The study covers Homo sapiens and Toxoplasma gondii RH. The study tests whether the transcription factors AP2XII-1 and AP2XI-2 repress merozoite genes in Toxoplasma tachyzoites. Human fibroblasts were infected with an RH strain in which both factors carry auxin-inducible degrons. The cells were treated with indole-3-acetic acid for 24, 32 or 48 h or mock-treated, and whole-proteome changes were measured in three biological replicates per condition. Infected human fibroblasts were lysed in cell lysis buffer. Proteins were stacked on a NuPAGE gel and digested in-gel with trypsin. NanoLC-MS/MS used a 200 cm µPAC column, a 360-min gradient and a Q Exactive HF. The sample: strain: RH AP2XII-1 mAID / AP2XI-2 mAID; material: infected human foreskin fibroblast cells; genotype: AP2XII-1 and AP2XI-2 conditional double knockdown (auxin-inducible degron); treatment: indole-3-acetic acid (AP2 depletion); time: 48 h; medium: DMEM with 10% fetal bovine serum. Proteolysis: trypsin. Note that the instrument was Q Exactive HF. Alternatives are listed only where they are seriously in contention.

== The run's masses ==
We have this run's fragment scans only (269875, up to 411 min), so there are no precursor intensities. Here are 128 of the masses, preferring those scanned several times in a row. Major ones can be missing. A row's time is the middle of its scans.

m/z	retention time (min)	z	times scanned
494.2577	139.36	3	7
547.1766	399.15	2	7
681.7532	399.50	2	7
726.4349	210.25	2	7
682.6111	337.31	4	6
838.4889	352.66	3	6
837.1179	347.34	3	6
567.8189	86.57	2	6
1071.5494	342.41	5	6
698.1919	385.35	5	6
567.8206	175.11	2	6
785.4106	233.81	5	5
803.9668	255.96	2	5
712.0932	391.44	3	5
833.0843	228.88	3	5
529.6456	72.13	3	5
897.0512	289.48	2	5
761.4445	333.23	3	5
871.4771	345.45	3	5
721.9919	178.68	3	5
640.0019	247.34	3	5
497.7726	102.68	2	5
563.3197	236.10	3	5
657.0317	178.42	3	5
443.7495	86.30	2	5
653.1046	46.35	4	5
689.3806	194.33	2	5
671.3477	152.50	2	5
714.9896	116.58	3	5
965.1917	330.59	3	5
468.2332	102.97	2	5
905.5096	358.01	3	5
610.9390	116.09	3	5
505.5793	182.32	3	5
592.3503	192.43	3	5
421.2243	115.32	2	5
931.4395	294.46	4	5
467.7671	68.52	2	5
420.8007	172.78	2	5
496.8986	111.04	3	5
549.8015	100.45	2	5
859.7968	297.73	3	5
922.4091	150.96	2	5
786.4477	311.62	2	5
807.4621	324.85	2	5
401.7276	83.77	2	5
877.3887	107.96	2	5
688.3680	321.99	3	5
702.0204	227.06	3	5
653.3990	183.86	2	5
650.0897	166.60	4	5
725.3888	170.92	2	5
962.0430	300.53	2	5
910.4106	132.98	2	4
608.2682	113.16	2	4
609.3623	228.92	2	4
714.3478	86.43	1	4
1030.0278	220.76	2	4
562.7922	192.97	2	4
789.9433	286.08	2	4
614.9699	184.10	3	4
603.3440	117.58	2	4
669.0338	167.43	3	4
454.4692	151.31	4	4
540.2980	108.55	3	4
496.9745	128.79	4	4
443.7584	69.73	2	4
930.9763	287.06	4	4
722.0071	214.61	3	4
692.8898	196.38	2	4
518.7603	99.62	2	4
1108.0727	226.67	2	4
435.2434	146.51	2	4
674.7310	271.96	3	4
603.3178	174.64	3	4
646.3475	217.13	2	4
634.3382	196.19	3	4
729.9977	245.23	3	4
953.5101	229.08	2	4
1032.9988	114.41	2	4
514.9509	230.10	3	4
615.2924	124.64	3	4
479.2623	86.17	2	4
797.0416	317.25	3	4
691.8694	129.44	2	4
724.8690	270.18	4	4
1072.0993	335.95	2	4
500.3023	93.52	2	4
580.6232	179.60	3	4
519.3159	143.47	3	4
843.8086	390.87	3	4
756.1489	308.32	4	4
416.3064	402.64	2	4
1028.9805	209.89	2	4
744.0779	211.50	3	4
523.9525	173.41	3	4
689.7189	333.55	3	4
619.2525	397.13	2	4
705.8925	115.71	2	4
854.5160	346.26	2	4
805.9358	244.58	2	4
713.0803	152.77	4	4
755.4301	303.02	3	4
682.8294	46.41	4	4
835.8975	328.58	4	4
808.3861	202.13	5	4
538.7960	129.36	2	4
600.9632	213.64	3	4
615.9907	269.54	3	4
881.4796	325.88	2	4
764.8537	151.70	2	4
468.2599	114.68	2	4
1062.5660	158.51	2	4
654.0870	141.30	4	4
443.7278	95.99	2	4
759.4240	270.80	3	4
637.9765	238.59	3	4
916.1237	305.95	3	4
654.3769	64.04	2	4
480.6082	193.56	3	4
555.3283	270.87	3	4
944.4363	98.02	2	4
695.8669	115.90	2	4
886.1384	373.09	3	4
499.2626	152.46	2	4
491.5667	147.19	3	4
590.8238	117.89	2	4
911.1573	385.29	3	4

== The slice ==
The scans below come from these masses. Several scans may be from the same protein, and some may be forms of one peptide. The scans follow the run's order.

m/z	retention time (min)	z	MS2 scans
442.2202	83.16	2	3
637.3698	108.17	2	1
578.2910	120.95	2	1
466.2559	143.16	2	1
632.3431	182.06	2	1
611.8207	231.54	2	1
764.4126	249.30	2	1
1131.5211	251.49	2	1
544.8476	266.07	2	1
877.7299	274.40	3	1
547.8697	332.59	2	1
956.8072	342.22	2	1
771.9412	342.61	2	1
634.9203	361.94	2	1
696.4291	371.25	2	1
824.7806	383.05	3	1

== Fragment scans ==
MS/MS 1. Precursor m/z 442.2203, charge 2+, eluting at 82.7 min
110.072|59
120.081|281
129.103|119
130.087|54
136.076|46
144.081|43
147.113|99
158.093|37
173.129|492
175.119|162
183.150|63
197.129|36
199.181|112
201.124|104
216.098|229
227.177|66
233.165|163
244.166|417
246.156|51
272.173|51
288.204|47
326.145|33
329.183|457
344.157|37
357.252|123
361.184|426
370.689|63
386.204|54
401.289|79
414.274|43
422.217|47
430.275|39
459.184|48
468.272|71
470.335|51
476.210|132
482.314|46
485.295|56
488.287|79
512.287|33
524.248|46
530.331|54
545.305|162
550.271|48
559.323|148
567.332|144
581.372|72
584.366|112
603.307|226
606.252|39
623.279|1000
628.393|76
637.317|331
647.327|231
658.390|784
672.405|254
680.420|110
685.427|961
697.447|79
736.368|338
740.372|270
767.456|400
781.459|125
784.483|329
Proposed peptide: FLFDGER
Confidence: secure
Other candidates: none close
Interpreted peaks:
110.072|59 ?
120.081|281 imm F
129.103|119 ?
130.087|54 ?
136.076|46 ?
144.081|43 ?
147.113|99 ?
158.093|37 y1-NH3+
173.129|492 ?
175.119|162 y1+
183.150|63 ?
197.129|36 ?
199.181|112 ?
201.124|104 ?
216.098|229 ?
227.177|66 ?
233.165|163 a2+
244.166|417 ?
246.156|51 ?
272.173|51 ?
288.204|47 ?
326.145|33 ?
329.183|457 ?
344.157|37 y3-NH3+
357.252|123 ?
361.184|426 y3+
370.689|63 ?
386.204|54 ?
401.289|79 ?
414.274|43 ?
422.217|47 ?
430.275|39 ?
459.184|48 y4-NH3+
468.272|71 ?
470.335|51 ?
476.210|132 y4+
482.314|46 ?
485.295|56 ?
488.287|79 ?
512.287|33 ?
524.248|46 ?
530.331|54 ?
545.305|162 ?
550.271|48 ?
559.323|148 ?
567.332|144 ?
581.372|72 ?
584.366|112 ?
603.307|226 ?
606.252|39 y5-NH3+
623.279|1000 y5+
628.393|76 ?
637.317|331 ?
647.327|231 ?
658.390|784 ?
672.405|254 ?
680.420|110 ?
685.427|961 ?
697.447|79 ?
736.368|338 y6+
740.372|270 ?
767.456|400 ?
781.459|125 ?
784.483|329 ?
Apparently also in the isolation window: KQELEEIC(cam)HDLEAR (4+), giving y2+ 246.156, b3+ 386.204, y4+ 488.287, y5+ 603.307, y6+ 740.372

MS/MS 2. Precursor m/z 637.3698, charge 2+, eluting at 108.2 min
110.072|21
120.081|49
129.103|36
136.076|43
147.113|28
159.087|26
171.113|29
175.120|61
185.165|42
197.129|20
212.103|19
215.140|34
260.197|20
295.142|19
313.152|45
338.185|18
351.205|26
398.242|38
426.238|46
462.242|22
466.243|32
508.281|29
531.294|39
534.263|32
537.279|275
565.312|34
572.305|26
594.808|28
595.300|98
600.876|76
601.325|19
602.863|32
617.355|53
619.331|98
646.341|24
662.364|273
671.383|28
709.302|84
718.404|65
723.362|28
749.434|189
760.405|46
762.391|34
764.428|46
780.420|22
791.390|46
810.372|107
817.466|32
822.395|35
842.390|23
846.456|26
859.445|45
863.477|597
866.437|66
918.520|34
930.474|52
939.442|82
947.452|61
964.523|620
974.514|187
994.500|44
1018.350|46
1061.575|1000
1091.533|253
Proposed peptide: VLPTNLVAQYR
Confidence: secure
Other candidates: none close
Interpreted peaks:
110.072|21 ?
120.081|49 ?
129.103|36 ?
136.076|43 imm Y
147.113|28 ?
159.087|26 ?
171.113|29 VA internal
175.120|61 y1+
185.165|42 a2+
197.129|20 ?
212.103|19 ?
215.140|34 ?
260.197|20 ?
295.142|19 PTN-H2O internal
313.152|45 PTN internal
338.185|18 y2+
351.205|26 ?
398.242|38 NLVA internal
426.238|46 LPTN internal
462.242|22 ?
466.243|32 y3+
508.281|29 b5-NH3+
531.294|39 y9++
534.263|32 ?
537.279|275 y4+
565.312|34 ?
572.305|26 ?
594.808|28 ?
595.300|98 ?
600.876|76 ?
601.325|19 ?
602.863|32 ?
617.355|53 ?
619.331|98 ?
646.341|24 ?
662.364|273 ?
671.383|28 ?
709.302|84 ?
718.404|65 ?
723.362|28 ?
749.434|189 y6+
760.405|46 ?
762.391|34 ?
764.428|46 ?
780.420|22 ?
791.390|46 ?
810.372|107 ?
817.466|32 ?
822.395|35 ?
842.390|23 ?
846.456|26 y7-NH3+
859.445|45 ?
863.477|597 y7+
866.437|66 ?
918.520|34 ?
930.474|52 ?
939.442|82 ?
947.452|61 ?
964.523|620 y8+
974.514|187 ?
994.500|44 ?
1018.350|46 ?
1061.575|1000 y9+
1091.533|253 ?

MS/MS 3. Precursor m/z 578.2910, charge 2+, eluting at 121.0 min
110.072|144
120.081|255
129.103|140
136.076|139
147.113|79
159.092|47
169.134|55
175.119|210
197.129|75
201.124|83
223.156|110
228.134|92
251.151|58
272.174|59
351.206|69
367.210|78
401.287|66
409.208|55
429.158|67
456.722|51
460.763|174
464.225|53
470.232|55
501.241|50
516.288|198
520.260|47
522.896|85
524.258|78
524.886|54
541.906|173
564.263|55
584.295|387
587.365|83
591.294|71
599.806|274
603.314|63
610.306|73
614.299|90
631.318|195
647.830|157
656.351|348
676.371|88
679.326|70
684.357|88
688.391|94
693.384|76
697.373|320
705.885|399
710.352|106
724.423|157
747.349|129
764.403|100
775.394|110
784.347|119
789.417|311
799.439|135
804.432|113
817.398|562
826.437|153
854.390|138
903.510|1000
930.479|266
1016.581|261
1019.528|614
Proposed peptide: HLSWC(cam)PSIR
Confidence: outside chance
Other candidates: none close
Interpreted peaks:
110.072|144 imm H
120.081|255 ?
129.103|140 ?
136.076|139 ?
147.113|79 ?
159.092|47 imm W
169.134|55 ?
175.119|210 y1+
197.129|75 ?
201.124|83 ?
223.156|110 a2+
228.134|92 y4-NH3++
251.151|58 b2+
272.174|59 ?
351.206|69 ?
367.210|78 ?
401.287|66 ?
409.208|55 ?
429.158|67 ?
456.722|51 ?
460.763|174 ?
464.225|53 ?
470.232|55 ?
501.241|50 y8-NH3++
516.288|198 ?
520.260|47 ?
522.896|85 ?
524.258|78 b4+
524.886|54 ?
541.906|173 ?
564.263|55 ?
584.295|387 ?
587.365|83 ?
591.294|71 ?
599.806|274 ?
603.314|63 ?
610.306|73 ?
614.299|90 y5-H2O+
631.318|195 ?
647.830|157 ?
656.351|348 ?
676.371|88 ?
679.326|70 ?
684.357|88 ?
688.391|94 ?
693.384|76 ?
697.373|320 ?
705.885|399 ?
710.352|106 ?
724.423|157 ?
747.349|129 ?
764.403|100 ?
775.394|110 ?
784.347|119 ?
789.417|311 ?
799.439|135 ?
804.432|113 ?
817.398|562 ?
826.437|153 ?
854.390|138 ?
903.510|1000 ?
930.479|266 ?
1016.581|261 ?
1019.528|614 ?

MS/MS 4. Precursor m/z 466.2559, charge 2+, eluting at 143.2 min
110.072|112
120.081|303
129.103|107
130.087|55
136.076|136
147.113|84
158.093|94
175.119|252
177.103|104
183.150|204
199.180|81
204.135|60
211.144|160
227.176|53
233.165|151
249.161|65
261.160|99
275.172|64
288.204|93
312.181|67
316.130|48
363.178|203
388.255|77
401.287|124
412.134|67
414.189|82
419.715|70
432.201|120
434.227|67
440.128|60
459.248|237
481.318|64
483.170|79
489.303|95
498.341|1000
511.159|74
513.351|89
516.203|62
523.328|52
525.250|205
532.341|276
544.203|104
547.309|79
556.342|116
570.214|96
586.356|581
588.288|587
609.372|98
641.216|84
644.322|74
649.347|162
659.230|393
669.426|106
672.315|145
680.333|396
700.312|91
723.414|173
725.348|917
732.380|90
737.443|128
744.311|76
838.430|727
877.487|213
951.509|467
Proposed peptide: KAPC(cam)SQIK
Confidence: favoured
Other candidates: none close
Interpreted peaks:
110.072|112 ?
120.081|303 ?
129.103|107 y1-H2O+
130.087|55 y1-NH3+
136.076|136 ?
147.113|84 y1+
158.093|94 ?
175.119|252 ?
177.103|104 ?
183.150|204 ?
199.180|81 ?
204.135|60 ?
211.144|160 ?
227.176|53 ?
233.165|151 ?
249.161|65 ?
261.160|99 ?
275.172|64 ?
288.204|93 ?
312.181|67 ?
316.130|48 ?
363.178|203 ?
388.255|77 y3+
401.287|124 ?
412.134|67 ?
414.189|82 ?
419.715|70 ?
432.201|120 ?
434.227|67 ?
440.128|60 ?
459.248|237 ?
481.318|64 ?
483.170|79 ?
489.303|95 ?
498.341|1000 ?
511.159|74 ?
513.351|89 ?
516.203|62 ?
523.328|52 ?
525.250|205 ?
532.341|276 ?
544.203|104 ?
547.309|79 ?
556.342|116 ?
570.214|96 ?
586.356|581 ?
588.288|587 ?
609.372|98 ?
641.216|84 ?
644.322|74 a6+
649.347|162 ?
659.230|393 ?
669.426|106 ?
672.315|145 b6+
680.333|396 ?
700.312|91 ?
723.414|173 ?
725.348|917 ?
732.380|90 y6+
737.443|128 ?
744.311|76 ?
838.430|727 ?
877.487|213 ?
951.509|467 ?
Apparently also in the isolation window: NAFLLLHEFHR (3+), giving y1+ 175.119, y3+ 459.248, y4+ 588.288, y5+ 725.348, y6+ 838.430, y7+ 951.509

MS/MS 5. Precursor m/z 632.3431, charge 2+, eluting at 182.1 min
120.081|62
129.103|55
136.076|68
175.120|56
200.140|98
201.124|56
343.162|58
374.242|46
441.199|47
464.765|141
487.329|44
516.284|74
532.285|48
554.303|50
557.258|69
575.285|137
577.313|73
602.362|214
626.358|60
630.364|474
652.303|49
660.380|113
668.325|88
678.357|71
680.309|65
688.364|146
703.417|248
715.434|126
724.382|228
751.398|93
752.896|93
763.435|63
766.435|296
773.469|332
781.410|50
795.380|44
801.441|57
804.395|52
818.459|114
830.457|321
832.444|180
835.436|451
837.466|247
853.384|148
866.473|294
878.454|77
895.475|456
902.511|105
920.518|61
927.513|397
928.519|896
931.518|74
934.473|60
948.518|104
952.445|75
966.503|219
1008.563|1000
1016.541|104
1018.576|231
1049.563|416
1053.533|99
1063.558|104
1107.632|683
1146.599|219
Proposed peptide: LSPELFAM(ox)LAR
Confidence: probable
Other candidates: none close
Interpreted peaks:
120.081|62 imm F
129.103|55 ?
136.076|68 ?
175.120|56 y1+
200.140|98 ?
201.124|56 b2+
343.162|58 ?
374.242|46 ?
441.199|47 ?
464.765|141 ?
487.329|44 ?
516.284|74 ?
532.285|48 y9++
554.303|50 ?
557.258|69 ?
575.285|137 ?
577.313|73 y5+
602.362|214 ?
626.358|60 ?
630.364|474 ?
652.303|49 ?
660.380|113 y6-CH4SO+
668.325|88 ?
678.357|71 ?
680.309|65 ?
688.364|146 ?
703.417|248 ?
715.434|126 ?
724.382|228 y6+
751.398|93 ?
752.896|93 ?
763.435|63 ?
766.435|296 ?
773.469|332 y7-CH4SO+
781.410|50 ?
795.380|44 ?
801.441|57 ?
804.395|52 ?
818.459|114 ?
830.457|321 ?
832.444|180 ?
835.436|451 ?
837.466|247 y7+
853.384|148 ?
866.473|294 ?
878.454|77 ?
895.475|456 ?
902.511|105 y8-CH4SO+
920.518|61 ?
927.513|397 ?
928.519|896 ?
931.518|74 ?
934.473|60 ?
948.518|104 ?
952.445|75 ?
966.503|219 y8+
1008.563|1000 ?
1016.541|104 ?
1018.576|231 ?
1049.563|416 ?
1053.533|99 ?
1063.558|104 y9+
1107.632|683 ?
1146.599|219 ?

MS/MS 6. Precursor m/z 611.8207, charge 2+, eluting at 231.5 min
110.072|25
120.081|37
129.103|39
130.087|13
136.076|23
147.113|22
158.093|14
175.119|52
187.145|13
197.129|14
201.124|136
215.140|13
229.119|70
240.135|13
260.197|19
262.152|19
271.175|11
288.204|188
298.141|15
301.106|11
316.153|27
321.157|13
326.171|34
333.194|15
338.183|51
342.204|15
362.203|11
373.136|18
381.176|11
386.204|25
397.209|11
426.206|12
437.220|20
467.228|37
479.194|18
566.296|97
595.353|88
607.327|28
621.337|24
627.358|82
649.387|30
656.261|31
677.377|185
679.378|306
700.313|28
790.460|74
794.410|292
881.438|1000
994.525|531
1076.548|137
Proposed peptide: DLLSDLVEYR
Confidence: secure
Other candidates: none close
Interpreted peaks:
110.072|25 ?
120.081|37 ?
129.103|39 ?
130.087|13 ?
136.076|23 imm Y
147.113|22 ?
158.093|14 y1-NH3+
175.119|52 y1+
187.145|13 ?
197.129|14 ?
201.124|136 a2+
215.140|13 ?
229.119|70 b2+
240.135|13 ?
260.197|19 ?
262.152|19 ?
271.175|11 ?
288.204|188 ?
298.141|15 LSD-H2O internal
301.106|11 ?
316.153|27 LSD internal
321.157|13 y2-NH3+
326.171|34 ?
333.194|15 ?
338.183|51 y2+
342.204|15 b3+
362.203|11 ?
373.136|18 ?
381.176|11 ?
386.204|25 ?
397.209|11 ?
426.206|12 ?
437.220|20 ?
467.228|37 y3+
479.194|18 ?
566.296|97 y4+
595.353|88 ?
607.327|28 ?
621.337|24 ?
627.358|82 ?
649.387|30 ?
656.261|31 ?
677.377|185 ?
679.378|306 y5+
700.313|28 ?
790.460|74 ?
794.410|292 y6+
881.438|1000 y7+
994.525|531 y8+
1076.548|137 ?

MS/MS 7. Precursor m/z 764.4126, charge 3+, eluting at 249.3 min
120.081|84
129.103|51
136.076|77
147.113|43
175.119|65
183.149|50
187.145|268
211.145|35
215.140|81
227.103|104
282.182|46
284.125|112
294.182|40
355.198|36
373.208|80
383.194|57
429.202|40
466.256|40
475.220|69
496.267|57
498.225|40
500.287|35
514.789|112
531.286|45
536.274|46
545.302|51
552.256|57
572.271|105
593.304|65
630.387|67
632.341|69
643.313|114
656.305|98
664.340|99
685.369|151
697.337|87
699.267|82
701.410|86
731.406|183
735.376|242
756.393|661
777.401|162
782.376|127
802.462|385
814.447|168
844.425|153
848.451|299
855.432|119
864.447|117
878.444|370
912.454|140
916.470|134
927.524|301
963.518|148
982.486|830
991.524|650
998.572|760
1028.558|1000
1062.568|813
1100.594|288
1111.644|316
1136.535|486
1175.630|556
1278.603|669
Proposed peptide: APPVYDIPEPIAPETAADALLK
Confidence: probable
Other candidates: none close
Interpreted peaks:
120.081|84 ?
129.103|51 y1-H2O+
136.076|77 imm Y
147.113|43 y1+
175.119|65 ?
183.149|50 ?
187.145|268 y3++
211.145|35 ?
215.140|81 ?
227.103|104 ?
282.182|46 PIA internal
284.125|112 ?
294.182|40 PPV internal
355.198|36 ?
373.208|80 ?
383.194|57 ?
429.202|40 ?
466.256|40 y9++
475.220|69 PVYD internal
496.267|57 ?
498.225|40 ?
500.287|35 ?
514.789|112 y10++
531.286|45 ?
536.274|46 ?
545.302|51 ?
552.256|57 ?
572.271|105 PPVYD internal
593.304|65 ?
630.387|67 y6+
632.341|69 ?
643.313|114 b6+
656.305|98 ?
664.340|99 ?
685.369|151 ?
697.337|87 ?
699.267|82 ?
701.410|86 y7+
731.406|183 ?
735.376|242 ?
756.393|661 b7+
777.401|162 ?
782.376|127 ?
802.462|385 y8+
814.447|168 ?
844.425|153 ?
848.451|299 ?
855.432|119 ?
864.447|117 ?
878.444|370 ?
912.454|140 ?
916.470|134 ?
927.524|301 ?
963.518|148 ?
982.486|830 b9+
991.524|650 ?
998.572|760 ?
1028.558|1000 y10+
1062.568|813 ?
1100.594|288 ?
1111.644|316 ?
1136.535|486 ?
1175.630|556 ?
1278.603|669 ?

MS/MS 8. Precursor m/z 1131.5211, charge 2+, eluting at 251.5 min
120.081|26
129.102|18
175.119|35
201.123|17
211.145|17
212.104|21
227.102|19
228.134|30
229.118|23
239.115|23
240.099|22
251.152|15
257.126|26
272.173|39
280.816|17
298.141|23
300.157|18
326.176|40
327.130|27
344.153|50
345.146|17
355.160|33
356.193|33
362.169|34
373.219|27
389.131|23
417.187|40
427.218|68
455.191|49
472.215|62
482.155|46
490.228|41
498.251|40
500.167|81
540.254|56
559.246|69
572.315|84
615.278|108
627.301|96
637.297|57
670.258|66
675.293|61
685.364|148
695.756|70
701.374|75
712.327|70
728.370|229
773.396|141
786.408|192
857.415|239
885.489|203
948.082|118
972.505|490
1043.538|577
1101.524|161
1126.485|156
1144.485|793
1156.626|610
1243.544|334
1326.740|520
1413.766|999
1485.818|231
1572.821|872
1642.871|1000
Proposed peptide: TPLDMGIEDGDVIDAMVQQTGG
Confidence: probable
Other candidates: none close
Interpreted peaks:
120.081|26 ?
129.102|18 ?
175.119|35 ?
201.123|17 ?
211.145|17 ?
212.104|21 ?
227.102|19 ?
228.134|30 ?
229.118|23 ?
239.115|23 ?
240.099|22 ?
251.152|15 ?
257.126|26 ?
272.173|39 ?
280.816|17 ?
298.141|23 ?
300.157|18 GIE internal
326.176|40 ?
327.130|27 ?
344.153|50 y4-H2O+
345.146|17 y4-NH3+
355.160|33 ?
356.193|33 VQQ internal
362.169|34 y4+
373.219|27 ?
389.131|23 ?
417.187|40 ?
427.218|68 b4+
455.191|49 ?
472.215|62 y5-H2O+
482.155|46 ?
490.228|41 y5+
498.251|40 ?
500.167|81 ?
540.254|56 b5-H2O+
559.246|69 ?
572.315|84 ?
615.278|108 b6+
627.301|96 ?
637.297|57 ?
670.258|66 ?
675.293|61 ?
685.364|148 ?
695.756|70 ?
701.374|75 ?
712.327|70 ?
728.370|229 b7+
773.396|141 ?
786.408|192 ?
857.415|239 b8+
885.489|203 ?
948.082|118 ?
972.505|490 ?
1043.538|577 ?
1101.524|161 y11-NH3+
1126.485|156 b11-H2O+
1144.485|793 b11+
1156.626|610 ?
1243.544|334 b12+
1326.740|520 ?
1413.766|999 ?
1485.818|231 ?
1572.821|872 ?
1642.871|1000 ?

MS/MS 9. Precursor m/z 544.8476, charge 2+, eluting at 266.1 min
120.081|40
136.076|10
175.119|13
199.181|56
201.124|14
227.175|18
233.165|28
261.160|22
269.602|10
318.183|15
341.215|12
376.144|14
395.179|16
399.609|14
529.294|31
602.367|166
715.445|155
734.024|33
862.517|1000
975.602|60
Proposed peptide: LIFLNLLSR
Confidence: secure
Other candidates: none close
Interpreted peaks:
120.081|40 imm F
136.076|10 ?
175.119|13 y1+
199.181|56 a2+
201.124|14 LS internal
227.175|18 b2+
233.165|28 IF-CO internal
261.160|22 IF internal
269.602|10 ?
318.183|15 ?
341.215|12 ?
376.144|14 ?
395.179|16 ?
399.609|14 ?
529.294|31 ?
602.367|166 y5+
715.445|155 y6+
734.024|33 ?
862.517|1000 y7+
975.602|60 y8+

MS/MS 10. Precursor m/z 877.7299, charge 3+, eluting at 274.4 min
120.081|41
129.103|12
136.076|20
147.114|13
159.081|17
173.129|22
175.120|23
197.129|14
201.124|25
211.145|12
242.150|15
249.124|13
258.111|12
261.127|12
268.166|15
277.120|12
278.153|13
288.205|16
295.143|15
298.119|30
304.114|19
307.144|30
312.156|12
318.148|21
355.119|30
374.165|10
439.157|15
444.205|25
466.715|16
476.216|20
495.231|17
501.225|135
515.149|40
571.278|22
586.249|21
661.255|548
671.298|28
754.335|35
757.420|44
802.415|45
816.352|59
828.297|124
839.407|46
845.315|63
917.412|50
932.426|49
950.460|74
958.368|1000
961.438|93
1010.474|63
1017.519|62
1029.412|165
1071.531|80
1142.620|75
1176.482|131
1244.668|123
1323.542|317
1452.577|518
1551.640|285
Proposed peptide: unassigned

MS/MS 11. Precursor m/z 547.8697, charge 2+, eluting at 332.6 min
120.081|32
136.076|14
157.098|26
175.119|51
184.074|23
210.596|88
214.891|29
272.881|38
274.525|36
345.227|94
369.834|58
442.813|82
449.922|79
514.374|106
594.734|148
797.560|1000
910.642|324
Proposed peptide: SPLGLLLLLR
Confidence: probable
Other candidates: none close
Interpreted peaks:
120.081|32 ?
136.076|14 ?
157.098|26 a2+
175.119|51 y1+
184.074|23 ?
210.596|88 ?
214.891|29 ?
272.881|38 ?
274.525|36 ?
345.227|94 ?
369.834|58 ?
442.813|82 ?
449.922|79 ?
514.374|106 y4+
594.734|148 ?
797.560|1000 y7+
910.642|324 y8+

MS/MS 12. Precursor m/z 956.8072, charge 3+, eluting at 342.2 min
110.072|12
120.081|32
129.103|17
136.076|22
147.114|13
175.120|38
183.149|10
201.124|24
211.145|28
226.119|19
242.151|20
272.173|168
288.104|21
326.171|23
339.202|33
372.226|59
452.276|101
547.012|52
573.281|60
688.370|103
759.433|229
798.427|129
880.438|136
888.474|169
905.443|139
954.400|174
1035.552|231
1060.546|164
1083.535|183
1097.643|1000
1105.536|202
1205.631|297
Proposed peptide: DSSGDDEGLREFILEAVFEATSKPQK
Confidence: uncertain
Other candidates: none close
Interpreted peaks:
110.072|12 ?
120.081|32 imm F
129.103|17 y1-H2O+
136.076|22 ?
147.114|13 y1+
175.120|38 ?
183.149|10 ?
201.124|24 ?
211.145|28 ?
226.119|19 ?
242.151|20 y4-NH3++
272.173|168 ?
288.104|21 ?
326.171|23 ?
339.202|33 ?
372.226|59 y3+
452.276|101 ?
547.012|52 ?
573.281|60 ?
688.370|103 ?
759.433|229 y7+
798.427|129 ?
880.438|136 ?
888.474|169 y8+
905.443|139 ?
954.400|174 ?
1035.552|231 y9+
1060.546|164 ?
1083.535|183 ?
1097.643|1000 ?
1105.536|202 ?
1205.631|297 y11+

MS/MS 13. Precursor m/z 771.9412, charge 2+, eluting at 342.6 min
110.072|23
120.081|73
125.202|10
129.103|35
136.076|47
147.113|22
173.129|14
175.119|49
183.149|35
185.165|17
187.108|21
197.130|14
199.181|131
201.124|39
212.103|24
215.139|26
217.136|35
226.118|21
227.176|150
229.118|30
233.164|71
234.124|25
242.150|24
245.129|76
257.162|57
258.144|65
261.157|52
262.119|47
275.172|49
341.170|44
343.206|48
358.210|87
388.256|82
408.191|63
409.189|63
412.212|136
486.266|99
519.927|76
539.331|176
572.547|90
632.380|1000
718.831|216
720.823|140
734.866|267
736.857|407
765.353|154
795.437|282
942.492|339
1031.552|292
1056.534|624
Proposed peptide: LLLFNFYPFIQK
Confidence: secure
Other candidates: none close
Interpreted peaks:
110.072|23 ?
120.081|73 imm F
125.202|10 ?
129.103|35 y1-H2O+
136.076|47 imm Y
147.113|22 y1+
173.129|14 ?
175.119|49 ?
183.149|35 ?
185.165|17 ?
187.108|21 ?
197.130|14 ?
199.181|131 a2+
201.124|39 ?
212.103|24 ?
215.139|26 ?
217.136|35 PF-CO internal
226.118|21 ?
227.176|150 b2+
229.118|30 ?
233.164|71 LF-CO internal
234.124|25 FN-CO internal
242.150|24 IQ internal
245.129|76 PF internal
257.162|57 y2-H2O+
258.144|65 y2-NH3+
261.157|52 LF internal
262.119|47 FN internal
275.172|49 y2+
341.170|44 ?
343.206|48 ?
358.210|87 PFI internal
388.256|82 y3+
408.191|63 FYP internal
409.189|63 FNF internal
412.212|136 ?
486.266|99 ?
519.927|76 ?
539.331|176 ?
572.547|90 ?
632.380|1000 y5+
718.831|216 ?
720.823|140 ?
734.866|267 ?
736.857|407 ?
765.353|154 ?
795.437|282 y6+
942.492|339 y7+
1031.552|292 ?
1056.534|624 y8+

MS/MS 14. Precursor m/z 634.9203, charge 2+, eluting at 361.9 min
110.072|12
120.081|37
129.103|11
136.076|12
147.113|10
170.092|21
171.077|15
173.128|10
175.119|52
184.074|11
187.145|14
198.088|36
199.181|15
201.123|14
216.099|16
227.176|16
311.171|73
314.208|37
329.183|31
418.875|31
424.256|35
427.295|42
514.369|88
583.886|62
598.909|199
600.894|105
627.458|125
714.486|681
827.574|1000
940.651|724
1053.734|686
Proposed peptide: QSLLLSLLLLR
Confidence: secure
Other candidates: none close
Interpreted peaks:
110.072|12 ?
120.081|37 ?
129.103|11 ?
136.076|12 ?
147.113|10 ?
170.092|21 ?
171.077|15 ?
173.128|10 SL-CO internal
175.119|52 y1+
184.074|11 ?
187.145|14 ?
198.088|36 b2-H2O+
199.181|15 LL-CO internal
201.123|14 SL internal
216.099|16 b2+
227.176|16 LL internal
311.171|73 b3-H2O+
314.208|37 SLL internal
329.183|31 b3+
418.875|31 ?
424.256|35 b4-H2O+
427.295|42 SLLL internal
514.369|88 y4+
583.886|62 ?
598.909|199 ?
600.894|105 ?
627.458|125 y5+
714.486|681 y6+
827.574|1000 y7+
940.651|724 y8+
1053.734|686 y9+

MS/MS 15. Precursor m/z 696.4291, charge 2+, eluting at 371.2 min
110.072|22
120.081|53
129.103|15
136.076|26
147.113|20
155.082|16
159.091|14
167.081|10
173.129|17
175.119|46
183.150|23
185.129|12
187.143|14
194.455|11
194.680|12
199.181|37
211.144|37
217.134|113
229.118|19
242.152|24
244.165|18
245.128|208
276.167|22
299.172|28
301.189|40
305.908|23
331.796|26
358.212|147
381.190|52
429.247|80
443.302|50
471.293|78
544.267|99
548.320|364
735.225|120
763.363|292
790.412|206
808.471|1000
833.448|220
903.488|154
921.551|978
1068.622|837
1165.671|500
Proposed peptide: LLPFLLFPLYR
Confidence: secure
Other candidates: none close
Interpreted peaks:
110.072|22 ?
120.081|53 imm F
129.103|15 ?
136.076|26 imm Y
147.113|20 ?
155.082|16 ?
159.091|14 ?
167.081|10 ?
173.129|17 ?
175.119|46 y1+
183.150|23 LP-CO internal
185.129|12 ?
187.143|14 ?
194.455|11 ?
194.680|12 ?
199.181|37 a2+
211.144|37 LP internal
217.134|113 PF-CO internal
229.118|19 ?
242.152|24 ?
244.165|18 ?
245.128|208 PF internal
276.167|22 ?
299.172|28 ?
301.189|40 ?
305.908|23 ?
331.796|26 ?
358.212|147 LPF internal
381.190|52 ?
429.247|80 ?
443.302|50 a4+
471.293|78 b4+
544.267|99 ?
548.320|364 y4+
735.225|120 ?
763.363|292 ?
790.412|206 ?
808.471|1000 y6+
833.448|220 ?
903.488|154 ?
921.551|978 y7+
1068.622|837 y8+
1165.671|500 y9+

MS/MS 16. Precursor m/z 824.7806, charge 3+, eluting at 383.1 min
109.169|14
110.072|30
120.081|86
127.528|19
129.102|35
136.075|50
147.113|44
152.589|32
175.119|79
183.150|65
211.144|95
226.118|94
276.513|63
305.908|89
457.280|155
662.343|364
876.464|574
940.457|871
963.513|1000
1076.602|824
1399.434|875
Proposed peptide: LNC(cam)IDPQVPLFVISTLTEVASR
Confidence: probable
Other candidates: none close
Interpreted peaks:
109.169|14 ?
110.072|30 ?
120.081|86 imm F
127.528|19 ?
129.102|35 ?
136.075|50 ?
147.113|44 ?
152.589|32 ?
175.119|79 y1+
183.150|65 PL-CO internal
211.144|95 PL internal
226.118|94 PQ internal
276.513|63 ?
305.908|89 ?
457.280|155 VPLF internal
662.343|364 y6+
876.464|574 y8+
940.457|871 b8+
963.513|1000 y9+
1076.602|824 y10+
1399.434|875 ?

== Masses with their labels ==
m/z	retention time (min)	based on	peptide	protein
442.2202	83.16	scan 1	FLFDGER	Putative small ubiquitin family modifier (B9Q1Y1)
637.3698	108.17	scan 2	VLPTNLVAQYR	RNA polymerase II subunit B1 CTD phosphatase RPAP2 homolog (A0A0F7V044)
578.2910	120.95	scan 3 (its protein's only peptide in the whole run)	HLSWC(cam)PSIR (only a guess)	PRAMEF12 (or a close relative), if the peptide is right (rests on one peptide)
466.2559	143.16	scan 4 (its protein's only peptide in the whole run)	KAPC(cam)SQIK (uncertain)	MYO18B, if the peptide is right (rests on one peptide)
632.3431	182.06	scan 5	LSPELFAM(ox)LAR	Protein SDA1 (A0A125YY37)
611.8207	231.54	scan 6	DLLSDLVEYR	Protein SDA1 (A0A125YY37)
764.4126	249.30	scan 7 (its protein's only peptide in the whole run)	APPVYDIPEPIAPETAADALLK	Dipeptidyl peptidase 1 (B9QIL3) (rests on one peptide)
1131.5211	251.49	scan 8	TPLDMGIEDGDVIDAMVQQTGG	Putative small ubiquitin family modifier (B9Q1Y1)
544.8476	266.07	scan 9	LIFLNLLSR	Protein SDA1 (A0A125YY37)
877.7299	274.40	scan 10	unknown	-
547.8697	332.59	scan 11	SPLGLLLLLR	TTI1 C-terminal TPR domain-containing protein (V5BL43)
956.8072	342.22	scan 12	DSSGDDEGLREFILEAVFEATSKPQK (uncertain)	RNA polymerase II subunit B1 CTD phosphatase RPAP2 homolog (A0A0F7V044), if the peptide is right
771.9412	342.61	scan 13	LLLFNFYPFIQK	Protein SDA1 (A0A125YY37)
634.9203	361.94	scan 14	QSLLLSLLLLR	Protein SDA1 (A0A125YY37)
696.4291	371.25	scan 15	LLPFLLFPLYR	TTI1 C-terminal TPR domain-containing protein (V5BL43)
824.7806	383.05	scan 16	LNC(cam)IDPQVPLFVISTLTEVASR	TTI1 C-terminal TPR domain-containing protein (V5BL43)

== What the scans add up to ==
- Scans 1 and 8: 2 peptides of Putative small ubiquitin family modifier (BN1205_086440, B9Q1Y1, Toxoplasma gondii). These scans cover residues 57-63 and 69-90 of its 91 residues.
- Scans 5, 6, 9, 13 and 14: 5 peptides of Protein SDA1 (BN1205_013440, A0A125YY37, Toxoplasma gondii). These scans cover residues 153-163, 216-226, 402-410, 417-428 and 499-508 of its 889 residues.
- Scans 11, 15 and 16: 3 peptides of TTI1 C-terminal TPR domain-containing protein (BN1205_022300, V5BL43, Toxoplasma gondii). These scans cover residues 1374-1383, 1753-1763 and 2447-2468 of its 2687 residues.